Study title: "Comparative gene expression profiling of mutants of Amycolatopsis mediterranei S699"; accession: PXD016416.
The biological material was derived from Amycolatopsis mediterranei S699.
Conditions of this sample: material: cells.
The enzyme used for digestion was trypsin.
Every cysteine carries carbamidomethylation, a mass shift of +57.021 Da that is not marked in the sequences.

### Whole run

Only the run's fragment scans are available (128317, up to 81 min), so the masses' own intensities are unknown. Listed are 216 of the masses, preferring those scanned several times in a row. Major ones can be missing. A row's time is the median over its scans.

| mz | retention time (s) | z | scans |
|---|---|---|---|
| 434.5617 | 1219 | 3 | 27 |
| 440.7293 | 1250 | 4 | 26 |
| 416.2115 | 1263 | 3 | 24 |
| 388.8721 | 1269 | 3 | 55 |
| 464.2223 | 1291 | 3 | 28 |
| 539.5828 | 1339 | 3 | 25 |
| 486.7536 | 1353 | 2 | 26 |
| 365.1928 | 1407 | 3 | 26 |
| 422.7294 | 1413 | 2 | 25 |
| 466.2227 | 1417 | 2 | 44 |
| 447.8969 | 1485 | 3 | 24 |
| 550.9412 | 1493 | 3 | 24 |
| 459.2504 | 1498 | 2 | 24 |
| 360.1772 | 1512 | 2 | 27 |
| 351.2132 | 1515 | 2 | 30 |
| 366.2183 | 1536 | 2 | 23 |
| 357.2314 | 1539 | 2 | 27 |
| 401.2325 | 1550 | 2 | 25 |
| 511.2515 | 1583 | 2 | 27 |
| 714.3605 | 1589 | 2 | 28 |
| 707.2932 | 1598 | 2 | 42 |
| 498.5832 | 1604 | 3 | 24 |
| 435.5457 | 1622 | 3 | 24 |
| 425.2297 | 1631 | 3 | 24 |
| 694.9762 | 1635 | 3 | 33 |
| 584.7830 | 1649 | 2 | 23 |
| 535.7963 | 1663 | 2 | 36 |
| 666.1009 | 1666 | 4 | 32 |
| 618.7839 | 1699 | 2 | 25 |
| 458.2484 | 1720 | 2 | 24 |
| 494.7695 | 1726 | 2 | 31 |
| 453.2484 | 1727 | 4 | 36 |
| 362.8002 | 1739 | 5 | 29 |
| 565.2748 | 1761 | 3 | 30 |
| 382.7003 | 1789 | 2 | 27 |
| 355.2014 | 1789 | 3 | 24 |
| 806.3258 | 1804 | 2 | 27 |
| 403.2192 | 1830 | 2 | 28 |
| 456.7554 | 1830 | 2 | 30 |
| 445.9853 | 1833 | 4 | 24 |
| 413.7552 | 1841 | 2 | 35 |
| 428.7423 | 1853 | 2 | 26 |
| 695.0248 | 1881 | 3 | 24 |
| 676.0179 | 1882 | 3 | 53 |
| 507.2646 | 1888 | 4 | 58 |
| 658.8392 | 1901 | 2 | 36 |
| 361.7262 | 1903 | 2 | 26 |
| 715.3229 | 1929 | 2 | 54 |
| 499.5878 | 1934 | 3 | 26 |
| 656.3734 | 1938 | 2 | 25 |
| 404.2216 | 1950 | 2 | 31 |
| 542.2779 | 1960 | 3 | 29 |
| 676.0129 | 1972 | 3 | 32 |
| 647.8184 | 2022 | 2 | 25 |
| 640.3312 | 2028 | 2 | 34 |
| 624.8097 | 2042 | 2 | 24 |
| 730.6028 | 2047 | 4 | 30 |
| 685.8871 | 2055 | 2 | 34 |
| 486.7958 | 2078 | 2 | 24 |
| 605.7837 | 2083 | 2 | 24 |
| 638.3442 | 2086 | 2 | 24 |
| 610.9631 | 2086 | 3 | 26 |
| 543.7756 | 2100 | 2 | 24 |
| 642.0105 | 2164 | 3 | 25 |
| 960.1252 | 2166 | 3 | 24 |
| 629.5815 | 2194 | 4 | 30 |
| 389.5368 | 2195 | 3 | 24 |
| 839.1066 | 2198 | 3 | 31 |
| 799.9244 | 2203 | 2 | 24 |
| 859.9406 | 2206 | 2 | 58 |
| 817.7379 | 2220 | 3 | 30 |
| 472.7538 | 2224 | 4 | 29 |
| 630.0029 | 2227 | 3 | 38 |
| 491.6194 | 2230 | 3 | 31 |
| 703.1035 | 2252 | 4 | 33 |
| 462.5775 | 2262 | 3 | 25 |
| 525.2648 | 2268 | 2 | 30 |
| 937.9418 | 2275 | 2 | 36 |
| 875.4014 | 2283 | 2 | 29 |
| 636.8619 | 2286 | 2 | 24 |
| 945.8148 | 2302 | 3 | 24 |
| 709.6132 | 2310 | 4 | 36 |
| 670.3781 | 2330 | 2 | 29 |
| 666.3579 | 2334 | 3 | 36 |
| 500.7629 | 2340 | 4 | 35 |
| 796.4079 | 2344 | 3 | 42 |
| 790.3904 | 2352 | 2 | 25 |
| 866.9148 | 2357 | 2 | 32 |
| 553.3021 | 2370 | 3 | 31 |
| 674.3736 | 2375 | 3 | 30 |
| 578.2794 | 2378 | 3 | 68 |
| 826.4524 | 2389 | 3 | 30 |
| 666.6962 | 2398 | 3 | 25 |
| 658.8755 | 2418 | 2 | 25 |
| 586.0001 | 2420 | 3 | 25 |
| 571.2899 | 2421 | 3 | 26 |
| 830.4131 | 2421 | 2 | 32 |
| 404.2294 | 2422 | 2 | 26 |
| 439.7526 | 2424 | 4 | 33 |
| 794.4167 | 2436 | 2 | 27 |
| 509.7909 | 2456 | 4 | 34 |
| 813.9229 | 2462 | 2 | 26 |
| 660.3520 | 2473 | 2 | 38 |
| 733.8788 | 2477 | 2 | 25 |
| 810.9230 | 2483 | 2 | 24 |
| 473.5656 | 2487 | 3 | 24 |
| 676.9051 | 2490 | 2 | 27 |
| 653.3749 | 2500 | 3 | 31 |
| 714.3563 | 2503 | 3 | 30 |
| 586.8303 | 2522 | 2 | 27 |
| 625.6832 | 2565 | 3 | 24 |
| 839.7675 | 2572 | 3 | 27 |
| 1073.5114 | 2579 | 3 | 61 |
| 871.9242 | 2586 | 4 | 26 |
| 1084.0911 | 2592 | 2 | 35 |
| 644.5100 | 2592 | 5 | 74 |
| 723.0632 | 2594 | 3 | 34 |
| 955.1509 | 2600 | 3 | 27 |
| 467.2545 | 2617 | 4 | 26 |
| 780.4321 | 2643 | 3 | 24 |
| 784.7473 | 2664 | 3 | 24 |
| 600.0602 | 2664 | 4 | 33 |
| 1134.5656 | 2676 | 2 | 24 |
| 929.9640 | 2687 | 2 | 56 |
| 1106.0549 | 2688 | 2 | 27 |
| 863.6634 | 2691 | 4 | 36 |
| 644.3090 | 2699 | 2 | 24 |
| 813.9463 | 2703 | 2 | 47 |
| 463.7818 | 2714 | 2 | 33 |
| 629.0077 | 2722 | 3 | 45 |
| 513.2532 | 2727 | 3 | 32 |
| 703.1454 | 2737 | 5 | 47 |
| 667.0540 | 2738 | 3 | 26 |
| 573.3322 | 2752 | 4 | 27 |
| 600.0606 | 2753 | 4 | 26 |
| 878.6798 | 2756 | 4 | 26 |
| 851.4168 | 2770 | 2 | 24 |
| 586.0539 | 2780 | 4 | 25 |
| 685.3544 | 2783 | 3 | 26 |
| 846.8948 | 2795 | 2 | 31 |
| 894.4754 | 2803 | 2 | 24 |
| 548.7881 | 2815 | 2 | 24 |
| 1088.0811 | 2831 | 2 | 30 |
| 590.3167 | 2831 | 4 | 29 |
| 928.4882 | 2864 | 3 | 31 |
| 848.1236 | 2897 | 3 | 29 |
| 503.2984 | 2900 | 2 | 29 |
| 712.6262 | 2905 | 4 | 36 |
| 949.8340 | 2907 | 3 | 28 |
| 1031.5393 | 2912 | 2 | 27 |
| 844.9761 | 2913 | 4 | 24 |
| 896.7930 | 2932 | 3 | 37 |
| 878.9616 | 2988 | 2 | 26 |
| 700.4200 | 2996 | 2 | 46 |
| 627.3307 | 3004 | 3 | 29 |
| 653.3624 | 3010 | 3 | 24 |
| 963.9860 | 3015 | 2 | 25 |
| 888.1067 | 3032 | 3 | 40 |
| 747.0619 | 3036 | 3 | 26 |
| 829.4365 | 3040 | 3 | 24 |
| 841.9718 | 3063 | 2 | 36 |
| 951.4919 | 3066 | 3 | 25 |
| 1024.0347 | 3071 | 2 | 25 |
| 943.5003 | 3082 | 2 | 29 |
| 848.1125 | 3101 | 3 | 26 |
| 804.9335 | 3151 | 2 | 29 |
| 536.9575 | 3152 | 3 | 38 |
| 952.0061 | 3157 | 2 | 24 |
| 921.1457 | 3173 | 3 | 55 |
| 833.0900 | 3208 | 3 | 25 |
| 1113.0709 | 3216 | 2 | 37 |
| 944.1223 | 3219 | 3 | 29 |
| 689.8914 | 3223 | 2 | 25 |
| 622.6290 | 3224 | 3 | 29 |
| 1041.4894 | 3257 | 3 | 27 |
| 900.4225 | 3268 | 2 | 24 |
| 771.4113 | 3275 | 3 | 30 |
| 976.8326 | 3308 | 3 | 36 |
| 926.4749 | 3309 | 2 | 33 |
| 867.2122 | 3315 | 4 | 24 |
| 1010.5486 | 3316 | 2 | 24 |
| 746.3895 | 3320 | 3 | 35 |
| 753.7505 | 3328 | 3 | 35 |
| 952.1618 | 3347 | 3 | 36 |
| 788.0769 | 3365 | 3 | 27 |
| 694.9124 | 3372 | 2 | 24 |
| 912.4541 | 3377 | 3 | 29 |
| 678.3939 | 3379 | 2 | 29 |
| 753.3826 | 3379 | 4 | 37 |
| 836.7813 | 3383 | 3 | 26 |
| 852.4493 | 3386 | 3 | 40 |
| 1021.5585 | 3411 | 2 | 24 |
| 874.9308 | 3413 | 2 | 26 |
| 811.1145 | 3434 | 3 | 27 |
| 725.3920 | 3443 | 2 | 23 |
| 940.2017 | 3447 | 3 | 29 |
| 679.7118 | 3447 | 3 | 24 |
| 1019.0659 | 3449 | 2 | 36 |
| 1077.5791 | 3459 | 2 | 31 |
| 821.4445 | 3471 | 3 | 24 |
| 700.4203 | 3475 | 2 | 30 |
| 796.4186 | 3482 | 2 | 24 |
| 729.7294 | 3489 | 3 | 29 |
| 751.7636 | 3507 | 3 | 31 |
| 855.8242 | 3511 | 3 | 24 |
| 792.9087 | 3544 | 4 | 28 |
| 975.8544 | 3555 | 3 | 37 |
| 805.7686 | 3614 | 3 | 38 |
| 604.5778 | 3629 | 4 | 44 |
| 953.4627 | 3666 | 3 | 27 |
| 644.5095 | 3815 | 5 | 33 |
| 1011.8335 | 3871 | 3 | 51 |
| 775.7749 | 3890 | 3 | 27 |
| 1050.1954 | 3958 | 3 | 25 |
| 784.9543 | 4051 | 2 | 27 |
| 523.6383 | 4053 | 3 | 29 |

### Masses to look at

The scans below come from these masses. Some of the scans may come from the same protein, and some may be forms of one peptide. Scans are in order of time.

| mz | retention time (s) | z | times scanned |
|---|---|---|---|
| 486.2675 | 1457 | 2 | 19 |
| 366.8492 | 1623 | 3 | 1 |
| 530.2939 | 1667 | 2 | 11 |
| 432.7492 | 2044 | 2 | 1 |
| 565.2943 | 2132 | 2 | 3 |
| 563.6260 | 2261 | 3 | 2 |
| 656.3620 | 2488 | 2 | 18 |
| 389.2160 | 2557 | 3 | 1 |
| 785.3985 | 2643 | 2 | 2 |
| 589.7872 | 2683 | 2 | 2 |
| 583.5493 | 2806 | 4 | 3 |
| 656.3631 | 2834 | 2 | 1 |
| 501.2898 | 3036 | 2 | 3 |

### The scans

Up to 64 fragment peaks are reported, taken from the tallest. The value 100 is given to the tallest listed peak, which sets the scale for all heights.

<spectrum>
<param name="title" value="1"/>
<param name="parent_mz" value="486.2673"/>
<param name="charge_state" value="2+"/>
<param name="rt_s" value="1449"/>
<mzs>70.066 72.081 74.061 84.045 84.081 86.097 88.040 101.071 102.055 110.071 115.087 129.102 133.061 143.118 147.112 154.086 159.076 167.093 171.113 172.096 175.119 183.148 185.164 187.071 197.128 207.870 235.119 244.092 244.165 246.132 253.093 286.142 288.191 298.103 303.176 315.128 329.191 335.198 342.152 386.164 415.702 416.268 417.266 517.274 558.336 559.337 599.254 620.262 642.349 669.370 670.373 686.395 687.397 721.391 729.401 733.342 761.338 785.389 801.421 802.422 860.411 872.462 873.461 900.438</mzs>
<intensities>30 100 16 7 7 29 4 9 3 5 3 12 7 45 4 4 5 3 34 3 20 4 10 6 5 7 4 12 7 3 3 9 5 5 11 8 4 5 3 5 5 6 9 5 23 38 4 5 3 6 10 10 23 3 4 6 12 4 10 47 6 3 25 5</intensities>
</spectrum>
Explained peaks: 175.119 y1 +R, 303.176 y2 +Q, 558.336 y5 +AAI, 686.395 y6 +Q, 801.421 y7 +D, 872.462 y8 +A, 171.113 b2 +VA, 286.142 b3 +D, 669.370 y6-17, 143.118 a2, 159.076 internal AD-28, 187.071 internal AD, 244.092 internal DQ, 315.128 internal ADQ, 386.164 internal ADQA, 72.081 imm(V), 84.045 imm(Q-17), 86.097 imm(L/I), 88.040 imm(D), 101.071 imm(Q)
Proposed peptides:
1. VADQAAIQR (confidence 0.99)
Source protein: Uncharacterized protein (RAM_41645, A0A9R0UDC5)

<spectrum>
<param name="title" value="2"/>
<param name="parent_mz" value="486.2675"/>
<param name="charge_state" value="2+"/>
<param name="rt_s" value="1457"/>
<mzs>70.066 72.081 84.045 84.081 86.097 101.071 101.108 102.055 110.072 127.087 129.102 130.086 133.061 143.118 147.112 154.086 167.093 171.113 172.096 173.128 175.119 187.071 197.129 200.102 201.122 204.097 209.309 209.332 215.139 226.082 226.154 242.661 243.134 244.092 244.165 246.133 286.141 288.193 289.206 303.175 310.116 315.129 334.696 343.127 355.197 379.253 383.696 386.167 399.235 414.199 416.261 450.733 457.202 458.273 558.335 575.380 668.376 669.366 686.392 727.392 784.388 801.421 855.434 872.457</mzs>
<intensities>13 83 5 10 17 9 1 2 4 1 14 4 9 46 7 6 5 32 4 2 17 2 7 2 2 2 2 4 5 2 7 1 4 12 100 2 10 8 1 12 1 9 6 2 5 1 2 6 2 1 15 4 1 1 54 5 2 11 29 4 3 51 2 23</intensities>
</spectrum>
Same precursor as scan 1 and at about the same time. The peaks in common include scan 1's b2, b3, y1, y2, y5, y6, y7 and y8.
Explained peaks: 175.119 y1 +R, 303.175 y2 +Q, 416.261 y3 +I, 558.335 y5 +AA, 686.392 y6 +Q, 801.421 y7 +D, 872.457 y8 +A, 171.113 b2 +VA, 286.141 b3 +D, 414.199 b4 +Q, 399.235 y3-17, 784.388 y7-17, 855.434 y8-17, 143.118 a2, 187.071 internal AD, 200.102 internal QA, 244.092 internal DQ, 315.129 internal ADQ, 386.167 internal ADQA, 72.081 imm(V), 84.045 imm(Q-17), 86.097 imm(L/I), 101.071 imm(Q)
Proposed peptides:
1. VADQAAIQR (confidence 0.99)
Source protein: Uncharacterized protein (RAM_41645, A0A9R0UDC5)

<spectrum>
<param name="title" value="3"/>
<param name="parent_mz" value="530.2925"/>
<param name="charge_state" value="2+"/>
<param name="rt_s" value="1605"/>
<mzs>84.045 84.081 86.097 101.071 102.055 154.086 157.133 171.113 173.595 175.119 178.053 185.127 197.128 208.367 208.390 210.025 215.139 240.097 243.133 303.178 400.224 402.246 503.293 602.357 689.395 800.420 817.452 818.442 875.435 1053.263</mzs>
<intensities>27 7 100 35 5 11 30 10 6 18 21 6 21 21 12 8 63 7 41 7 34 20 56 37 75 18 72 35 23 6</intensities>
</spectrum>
Explained peaks: 175.119 y1 +R, 303.178 y2 +Q, 402.246 y3 +V, 503.293 y4 +T, 602.357 y5 +V, 689.395 y6 +S, 817.452 y7 +Q, 243.133 b2 +LE, 800.420 y7-17, 400.224 y7-18^2+, 215.139 a2, 84.045 imm(E-18), 86.097 imm(L/I), 101.071 imm(Q), 102.055 imm(E)
Proposed peptides:
1. LEQSVTVQR (confidence 0.99)
Source protein: tRNA-processing ribonuclease BN (RAM_04300, A0A9R0NRP7)

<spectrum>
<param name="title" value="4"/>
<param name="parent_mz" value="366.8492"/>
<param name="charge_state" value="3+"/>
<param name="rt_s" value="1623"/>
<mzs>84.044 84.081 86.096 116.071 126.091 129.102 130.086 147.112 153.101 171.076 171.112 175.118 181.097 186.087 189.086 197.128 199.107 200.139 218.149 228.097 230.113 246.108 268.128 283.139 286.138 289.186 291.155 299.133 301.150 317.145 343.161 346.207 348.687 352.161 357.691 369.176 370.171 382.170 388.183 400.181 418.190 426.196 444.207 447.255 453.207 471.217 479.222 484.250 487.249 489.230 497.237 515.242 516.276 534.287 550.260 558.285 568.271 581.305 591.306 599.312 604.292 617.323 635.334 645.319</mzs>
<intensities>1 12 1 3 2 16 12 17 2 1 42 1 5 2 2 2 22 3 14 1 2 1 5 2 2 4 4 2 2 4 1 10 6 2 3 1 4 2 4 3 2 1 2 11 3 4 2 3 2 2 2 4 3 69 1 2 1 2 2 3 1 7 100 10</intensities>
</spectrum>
Explained peaks: -
Proposed peptides: no reliable match

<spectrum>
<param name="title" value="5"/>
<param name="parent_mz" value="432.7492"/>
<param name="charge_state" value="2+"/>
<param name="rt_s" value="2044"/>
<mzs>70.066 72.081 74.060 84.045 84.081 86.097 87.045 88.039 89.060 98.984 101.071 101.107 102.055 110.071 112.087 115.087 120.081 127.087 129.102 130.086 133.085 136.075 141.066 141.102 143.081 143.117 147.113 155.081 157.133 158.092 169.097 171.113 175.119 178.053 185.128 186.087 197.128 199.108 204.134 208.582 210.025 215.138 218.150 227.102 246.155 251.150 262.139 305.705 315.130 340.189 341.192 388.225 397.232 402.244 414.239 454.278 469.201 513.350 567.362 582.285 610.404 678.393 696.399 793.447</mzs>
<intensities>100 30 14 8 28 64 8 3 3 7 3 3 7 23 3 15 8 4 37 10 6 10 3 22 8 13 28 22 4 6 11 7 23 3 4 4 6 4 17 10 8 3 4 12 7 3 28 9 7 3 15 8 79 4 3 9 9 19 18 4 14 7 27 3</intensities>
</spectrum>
Explained peaks: 147.113 y1 +K, 204.134 y2 +G, 341.192 y3 +H, 454.278 y4 +L, 567.362 y5 +L, 696.399 y6 +E, 793.447 y7 +P, 397.232 y7^2+, 169.097 b2 +AP, 129.102 y1-18, 130.086 y1-17, 678.393 y6-18, 340.189 y6-17^2+, 388.225 y7-18^2+, 141.102 a2, 199.108 internal PE-28, 227.102 internal PE, 251.150 internal LH, 70.066 imm(P), 84.045 imm(E-18), 84.081 imm(K-17), 86.097 imm(L/I), 101.107 imm(K), 102.055 imm(E), 110.071 imm(H)
Proposed peptides:
1. APELLHGK (confidence 0.99)
Source protein: Para-aminobenzoate synthase component II (RAM_00235, A0A9R0NQ40)

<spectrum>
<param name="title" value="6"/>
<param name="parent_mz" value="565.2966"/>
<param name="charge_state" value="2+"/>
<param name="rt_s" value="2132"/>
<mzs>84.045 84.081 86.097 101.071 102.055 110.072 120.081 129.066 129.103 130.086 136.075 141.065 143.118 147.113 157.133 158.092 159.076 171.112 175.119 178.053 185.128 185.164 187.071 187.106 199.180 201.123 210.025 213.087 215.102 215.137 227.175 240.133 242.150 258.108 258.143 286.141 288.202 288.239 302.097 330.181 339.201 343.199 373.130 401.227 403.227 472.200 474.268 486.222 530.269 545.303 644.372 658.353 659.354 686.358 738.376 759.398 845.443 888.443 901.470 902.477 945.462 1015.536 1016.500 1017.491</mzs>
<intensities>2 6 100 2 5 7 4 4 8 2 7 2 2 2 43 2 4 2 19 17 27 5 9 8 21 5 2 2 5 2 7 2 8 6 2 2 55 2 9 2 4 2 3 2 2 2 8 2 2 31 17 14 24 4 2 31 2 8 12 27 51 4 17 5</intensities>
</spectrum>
Explained peaks: 175.119 y1 +R, 288.202 y2 +I, 403.227 y3 +D, 474.268 y4 +A, 545.303 y5 +A, 644.372 y6 +V, 759.398 y7 +D, 888.443 y8 +E, 945.462 y9 +G, 1016.500 y10 +A, 185.128 b2 +LA, 242.150 b3 +G, 486.222 b5 +ED, 158.092 y1-17, 157.133 a2, 101.071 internal AG-28, 129.066 internal AG, 143.118 internal VA-28, 159.076 internal GE-28, 171.112 internal VA, 187.071 internal GE, 187.106 internal DV-28, 215.102 internal DV, 258.108 internal AGE, 286.141 internal DVA, 302.097 internal GED, 84.045 imm(E-18), 86.097 imm(L/I), 102.055 imm(E)
Proposed peptides:
1. LAGEDVAADIR (confidence 0.99)
Source protein: Cytidylate kinase (cmk, A0A9R0P1M0)

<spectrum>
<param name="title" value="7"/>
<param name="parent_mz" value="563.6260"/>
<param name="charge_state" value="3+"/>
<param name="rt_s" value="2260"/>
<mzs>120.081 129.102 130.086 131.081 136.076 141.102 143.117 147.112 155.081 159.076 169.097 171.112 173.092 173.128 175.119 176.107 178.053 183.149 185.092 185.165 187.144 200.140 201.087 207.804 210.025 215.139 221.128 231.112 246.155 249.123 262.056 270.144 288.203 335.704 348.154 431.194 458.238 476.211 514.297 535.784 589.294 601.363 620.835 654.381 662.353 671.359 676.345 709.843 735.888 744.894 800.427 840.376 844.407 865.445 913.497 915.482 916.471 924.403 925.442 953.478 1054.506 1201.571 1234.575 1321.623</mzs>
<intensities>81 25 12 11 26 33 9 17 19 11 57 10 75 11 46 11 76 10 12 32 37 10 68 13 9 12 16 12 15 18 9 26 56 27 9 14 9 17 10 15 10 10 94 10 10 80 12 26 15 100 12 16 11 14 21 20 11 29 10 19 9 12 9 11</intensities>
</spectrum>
Explained peaks: 175.119 y1 +R, 288.203 y2 +I, 514.297 y4 +PE, 335.704 y5^2+ +R, 535.784 y9^2+, 620.835 y11^2+ +IG, 671.359 y12^2+ +T, 744.894 y13^2+ +F, 201.087 b2 +AE, 348.154 b3 +F, 865.445 y7-17, 662.353 y12-18^2+, 735.888 y13-18^2+, 431.194 b4-18, 173.092 a2, 131.081 internal GT-28, 143.117 internal IG-28, 159.076 internal GT, 171.112 internal IG, 185.092 internal SP, 187.144 internal TI-28, 215.139 internal TI, 221.128 internal FT-28, 231.112 internal FT-18, 249.123 internal FT, 120.081 imm(F)
Proposed peptides:
1. AEFTIGTSPDRPEIR (confidence 0.99)
Source protein: Cytidylate kinase (cmk, A0A9R0P1M0)

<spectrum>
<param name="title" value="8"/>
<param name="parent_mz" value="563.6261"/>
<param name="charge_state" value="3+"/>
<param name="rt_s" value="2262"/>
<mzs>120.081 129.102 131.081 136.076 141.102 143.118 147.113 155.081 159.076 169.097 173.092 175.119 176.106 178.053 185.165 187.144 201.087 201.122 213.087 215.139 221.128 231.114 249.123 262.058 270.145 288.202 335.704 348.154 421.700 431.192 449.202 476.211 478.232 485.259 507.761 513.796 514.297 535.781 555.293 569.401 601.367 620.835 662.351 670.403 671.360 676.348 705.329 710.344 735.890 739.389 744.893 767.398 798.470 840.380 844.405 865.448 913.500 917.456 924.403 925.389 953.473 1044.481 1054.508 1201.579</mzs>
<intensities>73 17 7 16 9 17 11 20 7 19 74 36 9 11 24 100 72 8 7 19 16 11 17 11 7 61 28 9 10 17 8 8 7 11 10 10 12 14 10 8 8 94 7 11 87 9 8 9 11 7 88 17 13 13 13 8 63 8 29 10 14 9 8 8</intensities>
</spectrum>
Same precursor as scan 7 and at about the same time. The peaks in common include scan 7's y1, y2, y4, y5^2+, y9^2+, y11^2+, y12^2+ and y13^2+.
Explained peaks: 175.119 y1 +R, 288.202 y2 +I, 514.297 y4 +PE, 670.403 y5 +R, 335.704 y5^2+, 485.259 y8^2+ +SPD, 535.781 y9^2+ +T, 620.835 y11^2+ +IG, 671.360 y12^2+ +T, 744.893 y13^2+ +F, 201.087 b2 +AE, 348.154 b3 +F, 449.202 b4 +T, 865.448 y7-17, 555.293 y10-18^2+, 662.351 y12-18^2+, 735.890 y13-18^2+, 431.192 b4-18, 173.092 a2, 131.081 internal GT-28, 159.076 internal GT, 187.144 internal TI-28, 213.087 internal PD, 215.139 internal TI, 221.128 internal FT-28, 231.114 internal FT-18, 249.123 internal FT, 120.081 imm(F)
Proposed peptides:
1. AEFTIGTSPDRPEIR (confidence 0.99)
Source protein: Cytidylate kinase (cmk, A0A9R0P1M0)

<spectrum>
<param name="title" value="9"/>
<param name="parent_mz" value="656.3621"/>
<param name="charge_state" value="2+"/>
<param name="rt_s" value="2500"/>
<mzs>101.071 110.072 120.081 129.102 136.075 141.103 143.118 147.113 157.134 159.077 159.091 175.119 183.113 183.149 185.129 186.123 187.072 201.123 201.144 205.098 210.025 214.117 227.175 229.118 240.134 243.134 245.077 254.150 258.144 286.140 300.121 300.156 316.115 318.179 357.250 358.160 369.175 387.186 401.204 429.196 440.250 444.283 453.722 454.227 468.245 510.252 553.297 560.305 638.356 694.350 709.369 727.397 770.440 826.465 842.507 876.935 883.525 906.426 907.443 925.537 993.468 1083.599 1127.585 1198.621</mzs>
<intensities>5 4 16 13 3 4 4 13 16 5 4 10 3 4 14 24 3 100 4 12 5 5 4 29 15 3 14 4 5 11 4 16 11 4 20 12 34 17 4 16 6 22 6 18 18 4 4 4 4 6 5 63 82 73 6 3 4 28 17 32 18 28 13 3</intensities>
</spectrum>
Explained peaks: 147.113 y1 +K, 357.250 y3 +PL, 444.283 y4 +S, 727.397 y7 +APD, 826.465 y8 +V, 925.537 y9 +V, 1083.599 y11 +GT, 229.118 b2 +DI, 286.140 b3 +G, 387.186 b4 +T, 129.102 y1-18, 369.175 b4-18, 468.245 b5-18, 638.356 b7-18, 201.123 a2, 258.144 a3, 159.077 internal GT, 300.121 internal PDS, 510.252 internal PDSPL
Proposed peptides:
1. DIGTVVAPDSPLK (confidence 0.99)
Source protein: Cytidylate kinase (cmk, A0A9R0P1M0)
Probable co-eluting peptide: FGISPDEYVQR (2+), giving 175.119 y1, 205.098 b2, 318.179 b3, 694.350 y5, 906.426 y7, 993.468 y8

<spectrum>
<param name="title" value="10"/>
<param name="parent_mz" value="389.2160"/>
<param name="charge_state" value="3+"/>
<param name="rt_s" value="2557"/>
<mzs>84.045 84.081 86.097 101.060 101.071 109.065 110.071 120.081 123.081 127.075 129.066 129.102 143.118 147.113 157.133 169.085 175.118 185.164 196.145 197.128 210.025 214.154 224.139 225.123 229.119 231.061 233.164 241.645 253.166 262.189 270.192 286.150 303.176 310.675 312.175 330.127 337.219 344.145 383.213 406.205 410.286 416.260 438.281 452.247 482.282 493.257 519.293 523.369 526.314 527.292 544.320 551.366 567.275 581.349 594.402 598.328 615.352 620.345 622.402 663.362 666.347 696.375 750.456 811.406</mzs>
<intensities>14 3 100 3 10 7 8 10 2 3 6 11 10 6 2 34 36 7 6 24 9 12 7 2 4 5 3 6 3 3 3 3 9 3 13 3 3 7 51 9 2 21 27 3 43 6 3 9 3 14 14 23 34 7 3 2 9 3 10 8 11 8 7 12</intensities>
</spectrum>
Explained peaks: 175.118 y1 +R, 312.175 y2 +H, 383.213 y3 +A, 482.282 y4 +V, 241.645 y4^2+, 581.349 y5 +V, 696.375 y6 +D, 811.406 y7 +D, 406.205 y7^2+, 519.293 y9^2+ +II, 224.139 b2-18, 225.123 b2-17, 337.219 b3-18, 452.247 b4-18, 567.275 b5-18, 666.347 b6-18, 101.071 a1, 214.154 a2, 229.119 internal ID, 231.061 internal DD, 330.127 internal DDV, 344.145 internal IDD, 84.045 imm(Q-17), 86.097 imm(L/I), 110.071 imm(H)
Proposed peptides:
1. QIIDDVVAHR (confidence 0.99)
Source protein: Cytidylate kinase (cmk, A0A9R0P1M0)

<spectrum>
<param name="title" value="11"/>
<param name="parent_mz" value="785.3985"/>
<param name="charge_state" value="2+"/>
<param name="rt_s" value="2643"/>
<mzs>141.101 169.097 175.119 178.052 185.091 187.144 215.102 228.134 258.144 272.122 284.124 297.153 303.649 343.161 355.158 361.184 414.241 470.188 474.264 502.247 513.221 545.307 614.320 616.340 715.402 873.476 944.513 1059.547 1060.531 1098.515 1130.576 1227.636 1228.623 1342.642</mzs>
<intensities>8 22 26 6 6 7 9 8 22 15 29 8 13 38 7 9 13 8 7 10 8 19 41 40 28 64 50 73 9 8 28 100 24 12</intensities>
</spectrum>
Explained peaks: 175.119 y1 +R, 361.184 y3 +AD, 474.264 y4 +L, 545.307 y5 +A, 616.340 y6 +A, 715.402 y7 +V, 873.476 y9 +SA, 944.513 y10 +A, 1059.547 y11 +D, 1130.576 y12 +A, 1227.636 y13 +P, 614.320 y13^2+, 1342.642 y14 +D, 228.134 b3 +AGV, 343.161 b4 +D, 141.101 internal PA-28, 169.097 internal PA, 215.102 internal VD, 258.144 internal SAV, 272.122 internal GVD, 284.124 internal DPA, 355.158 internal PADA
Proposed peptides:
1. AGVDPADASAVAALADR (confidence 0.99)
Source protein: Cytidylate kinase (cmk, A0A9R0P1M0)

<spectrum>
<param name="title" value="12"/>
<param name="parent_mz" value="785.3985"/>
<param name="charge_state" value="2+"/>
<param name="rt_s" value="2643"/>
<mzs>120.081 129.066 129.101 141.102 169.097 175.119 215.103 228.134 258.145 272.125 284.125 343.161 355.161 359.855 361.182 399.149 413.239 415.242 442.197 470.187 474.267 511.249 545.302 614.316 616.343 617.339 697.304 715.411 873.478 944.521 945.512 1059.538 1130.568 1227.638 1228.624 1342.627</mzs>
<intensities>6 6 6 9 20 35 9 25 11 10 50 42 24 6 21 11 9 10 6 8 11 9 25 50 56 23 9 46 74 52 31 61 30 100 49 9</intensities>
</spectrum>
The same precursor as scan 11 and at about the same time. Shared peaks include scan 11's y6, y7, y9, y10, y11, y12, y13 and y13^2+.
Explained peaks: 175.119 y1 +R, 361.182 y3 +AD, 474.267 y4 +L, 545.302 y5 +A, 616.343 y6 +A, 715.411 y7 +V, 873.478 y9 +SA, 944.521 y10 +A, 1059.538 y11 +D, 1130.568 y12 +A, 1227.638 y13 +P, 614.316 y13^2+, 129.066 b2 +AG, 228.134 b3 +V, 343.161 b4 +D, 511.249 b6 +PA, 697.304 b8 +DA, 141.102 internal PA-28, 169.097 internal PA, 215.103 internal VD, 258.145 internal SAV, 272.125 internal GVD, 284.125 internal DPA, 355.161 internal PADA, 399.149 internal DPAD
Proposed peptides:
1. AGVDPADASAVAALADR (confidence 0.99)
Source protein: Cytidylate kinase (cmk, A0A9R0P1M0)

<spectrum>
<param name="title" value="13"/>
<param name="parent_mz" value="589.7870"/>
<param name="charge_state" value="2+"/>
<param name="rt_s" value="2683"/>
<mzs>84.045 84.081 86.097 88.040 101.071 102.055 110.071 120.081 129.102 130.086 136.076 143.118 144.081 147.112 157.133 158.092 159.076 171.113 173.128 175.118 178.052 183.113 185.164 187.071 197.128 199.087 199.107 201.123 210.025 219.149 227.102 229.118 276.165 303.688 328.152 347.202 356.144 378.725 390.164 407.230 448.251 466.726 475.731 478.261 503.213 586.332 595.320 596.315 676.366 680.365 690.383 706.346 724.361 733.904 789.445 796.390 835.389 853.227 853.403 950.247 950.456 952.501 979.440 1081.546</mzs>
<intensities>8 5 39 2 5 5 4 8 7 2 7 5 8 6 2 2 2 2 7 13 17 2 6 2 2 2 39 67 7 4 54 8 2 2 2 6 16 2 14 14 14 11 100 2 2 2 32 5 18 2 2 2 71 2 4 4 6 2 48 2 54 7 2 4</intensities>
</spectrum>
Explained peaks: 175.118 y1 +R, 276.165 y2 +T, 347.202 y3 +A, 448.251 y4 +T, 595.320 y5 +F, 724.361 y6 +E, 853.403 y7 +E, 950.456 y8 +P, 475.731 y8^2+, 229.118 b2 +DL, 158.092 y1-17, 706.346 y6-18, 835.389 y7-18, 466.726 y8-18^2+, 88.040 a1, 201.123 a2, 356.144 internal PEE, 503.213 internal PEEF, 84.045 imm(E-18), 86.097 imm(L/I), 102.055 imm(E), 120.081 imm(F)
Proposed peptides:
1. DLPEEFTATR (confidence 0.99)
Source protein: Para-aminobenzoate synthase component II (RAM_00235, A0A9R0NQ40)
Probable co-eluting peptide: PEYLPTAPYK (2+), giving 147.112 y1, 227.102 b2, 390.164 b3, 407.230 y3, 676.366 y6, 789.445 y7

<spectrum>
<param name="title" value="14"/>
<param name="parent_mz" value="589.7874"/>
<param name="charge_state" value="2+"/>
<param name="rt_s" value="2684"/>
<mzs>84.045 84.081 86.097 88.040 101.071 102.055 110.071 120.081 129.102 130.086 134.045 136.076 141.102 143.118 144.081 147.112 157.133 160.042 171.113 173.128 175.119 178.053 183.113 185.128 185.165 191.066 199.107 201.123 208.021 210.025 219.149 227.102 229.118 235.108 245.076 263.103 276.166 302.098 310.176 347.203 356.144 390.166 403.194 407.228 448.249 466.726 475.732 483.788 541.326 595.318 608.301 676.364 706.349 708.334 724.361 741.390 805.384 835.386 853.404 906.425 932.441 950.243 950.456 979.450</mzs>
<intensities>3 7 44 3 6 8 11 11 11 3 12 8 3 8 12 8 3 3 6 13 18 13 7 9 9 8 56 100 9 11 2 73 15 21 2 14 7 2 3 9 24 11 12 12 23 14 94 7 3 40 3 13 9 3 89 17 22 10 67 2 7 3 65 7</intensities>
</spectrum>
The same precursor as scan 13 and at about the same time. Recurring here: scan 13's y2, y3, y4, y5, y6, y7, y8 and y8^2+.
Explained peaks: 175.119 y1 +R, 276.166 y2 +T, 347.203 y3 +A, 448.249 y4 +T, 595.318 y5 +F, 724.361 y6 +E, 853.404 y7 +E, 950.456 y8 +P, 475.732 y8^2+, 229.118 b2 +DL, 706.349 y6-18, 835.386 y7-18, 932.441 y8-18, 466.726 y8-18^2+, 88.040 a1, 201.123 a2, 199.107 internal PE-28, 227.102 internal PE, 356.144 internal PEE, 84.045 imm(E-18), 86.097 imm(L/I), 102.055 imm(E), 120.081 imm(F)
Proposed peptides:
1. DLPEEFTATR (confidence 0.99)
Source protein: Para-aminobenzoate synthase component II (RAM_00235, A0A9R0NQ40)

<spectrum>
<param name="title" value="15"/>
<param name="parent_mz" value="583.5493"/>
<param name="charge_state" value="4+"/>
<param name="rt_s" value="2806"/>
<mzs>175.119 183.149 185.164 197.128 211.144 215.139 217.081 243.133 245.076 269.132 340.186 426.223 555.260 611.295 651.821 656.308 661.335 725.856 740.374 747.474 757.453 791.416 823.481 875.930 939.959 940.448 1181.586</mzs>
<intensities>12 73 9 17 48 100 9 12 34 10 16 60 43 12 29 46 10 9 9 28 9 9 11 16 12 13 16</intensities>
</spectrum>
Explained peaks: 175.119 y1 +R, 426.223 y4 +GGH, 555.260 y5 +E, 656.308 y6 +T, 1181.586 y11, 939.959 y17^2+, 243.133 b2 +EL, 340.186 b3 +P, 269.132 y5-18^2+, 215.139 a2, 183.149 internal LP-28, 211.144 internal LP, 217.081 internal ES
Proposed peptides:
1. ELPLEGVQFHPESVLTEGGHR (confidence 0.90)
Source protein: Para-aminobenzoate synthase component II (RAM_00235, A0A9R0NQ40)

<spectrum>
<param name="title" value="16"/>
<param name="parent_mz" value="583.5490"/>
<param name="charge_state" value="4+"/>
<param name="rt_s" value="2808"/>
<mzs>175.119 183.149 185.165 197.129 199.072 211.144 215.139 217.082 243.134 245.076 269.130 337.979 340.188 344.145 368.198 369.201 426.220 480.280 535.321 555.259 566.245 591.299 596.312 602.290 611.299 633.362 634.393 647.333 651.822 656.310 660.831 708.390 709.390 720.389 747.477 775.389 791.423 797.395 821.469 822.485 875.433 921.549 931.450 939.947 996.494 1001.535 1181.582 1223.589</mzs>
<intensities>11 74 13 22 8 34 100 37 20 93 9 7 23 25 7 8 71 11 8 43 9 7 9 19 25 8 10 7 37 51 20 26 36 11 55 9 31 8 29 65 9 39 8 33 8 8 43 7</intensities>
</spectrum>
The same precursor as scan 15 and at about the same time. Shared peaks include scan 15's b2, b3, y1, y4, y5, y6, y11 and y17^2+.
Explained peaks: 175.119 y1 +R, 369.201 y3 +GH, 426.220 y4 +G, 555.259 y5 +E, 656.310 y6 +T, 1181.582 y11, 591.299 y11^2+, 797.395 y14^2+ +QFH, 875.433 y16^2+ +GV, 939.947 y17^2+ +E, 996.494 y18^2+ +L, 243.134 b2 +EL, 340.188 b3 +P, 269.130 y5-18^2+, 931.450 y17-17^2+, 720.389 b7-18, 215.139 a2
Proposed peptides:
1. ELPLEGVQFHPESVLTEGGHR (confidence 0.99)
Source protein: Para-aminobenzoate synthase component II (RAM_00235, A0A9R0NQ40)

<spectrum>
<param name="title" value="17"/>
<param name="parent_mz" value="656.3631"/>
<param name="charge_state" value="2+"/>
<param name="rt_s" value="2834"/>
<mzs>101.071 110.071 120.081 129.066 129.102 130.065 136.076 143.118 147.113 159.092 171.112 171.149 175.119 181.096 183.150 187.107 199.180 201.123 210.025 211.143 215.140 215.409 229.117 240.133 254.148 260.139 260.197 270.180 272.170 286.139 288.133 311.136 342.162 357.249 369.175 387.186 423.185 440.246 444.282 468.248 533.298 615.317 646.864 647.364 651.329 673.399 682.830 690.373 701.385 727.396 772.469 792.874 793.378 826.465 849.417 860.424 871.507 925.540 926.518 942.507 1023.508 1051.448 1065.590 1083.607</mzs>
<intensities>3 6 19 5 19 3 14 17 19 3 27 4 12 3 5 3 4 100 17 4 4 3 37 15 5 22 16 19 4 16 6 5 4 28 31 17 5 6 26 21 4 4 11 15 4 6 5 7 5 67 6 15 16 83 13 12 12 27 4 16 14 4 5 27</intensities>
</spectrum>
Same precursor as scan 9, but 6 min later. Shared peaks include scan 9's b4, y1, y3, y4, y7, y8, y9 and y11.
Explained peaks: 147.113 y1 +K, 260.197 y2 +L, 357.249 y3 +P, 444.282 y4 +S, 727.396 y7 +APD, 826.465 y8 +V, 925.540 y9 +V, 1083.607 y11 +GT, 229.117 b2 +DI, 286.139 b3 +G, 387.186 b4 +T, 129.102 y1-18, 1065.590 y11-18, 533.298 y11-18^2+, 369.175 b4-18, 468.248 b5-18, 201.123 a2, 143.118 internal IG-28, 171.112 internal IG, 183.150 internal PL-28, 211.143 internal PL, 270.180 internal VVA
Proposed peptides:
1. DIGTVVAPDSPLK (confidence 0.99)
Source protein: Cytidylate kinase (cmk, A0A9R0P1M0)

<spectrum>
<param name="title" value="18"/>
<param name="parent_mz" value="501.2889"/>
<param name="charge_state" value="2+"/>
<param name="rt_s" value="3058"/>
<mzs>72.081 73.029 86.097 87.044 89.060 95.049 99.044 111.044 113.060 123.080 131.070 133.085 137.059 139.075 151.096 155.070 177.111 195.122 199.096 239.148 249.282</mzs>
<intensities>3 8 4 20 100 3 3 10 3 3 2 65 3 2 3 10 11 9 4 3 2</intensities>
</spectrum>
Explained peaks: -
Proposed peptides: unknown

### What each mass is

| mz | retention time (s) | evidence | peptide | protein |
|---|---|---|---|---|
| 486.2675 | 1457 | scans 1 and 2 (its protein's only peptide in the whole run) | VADQAAIQR | Uncharacterized protein (A0A9R0UDC5) (rests on one peptide) |
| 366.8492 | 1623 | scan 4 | unlabelled | - |
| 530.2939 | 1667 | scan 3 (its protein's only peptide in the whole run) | LEQSVTVQR | tRNA-processing ribonuclease BN (A0A9R0NRP7) (rests on one peptide) |
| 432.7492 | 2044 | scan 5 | APELLHGK | Para-aminobenzoate synthase component II (A0A9R0NQ40) |
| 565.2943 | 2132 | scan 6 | LAGEDVAADIR | cmk |
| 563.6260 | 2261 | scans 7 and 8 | AEFTIGTSPDRPEIR | cmk |
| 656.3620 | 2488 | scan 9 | DIGTVVAPDSPLK | cmk |
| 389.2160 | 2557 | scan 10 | QIIDDVVAHR | cmk |
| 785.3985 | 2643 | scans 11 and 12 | AGVDPADASAVAALADR | cmk |
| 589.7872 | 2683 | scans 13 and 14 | DLPEEFTATR | Para-aminobenzoate synthase component II (A0A9R0NQ40) |
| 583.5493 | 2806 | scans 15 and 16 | ELPLEGVQFHPESVLTEGGHR | Para-aminobenzoate synthase component II (A0A9R0NQ40) |
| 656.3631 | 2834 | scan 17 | DIGTVVAPDSPLK | cmk |
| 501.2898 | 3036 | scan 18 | unlabelled | - |

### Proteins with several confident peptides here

- Scans 5, 13, 14, 15 and 16: 3 peptides of Para-aminobenzoate synthase component II (RAM_00235, A0A9R0NQ40). These scans cover residues 96-103, 117-126 and 160-180 of its 214 residues.
- Scans 6, 7, 8, 9, 10, 11, 12 and 17: 5 peptides of Cytidylate kinase (cmk, A0A9R0P1M0). These scans cover residues 44-86, 113-122 and 131-143 of its 234 residues.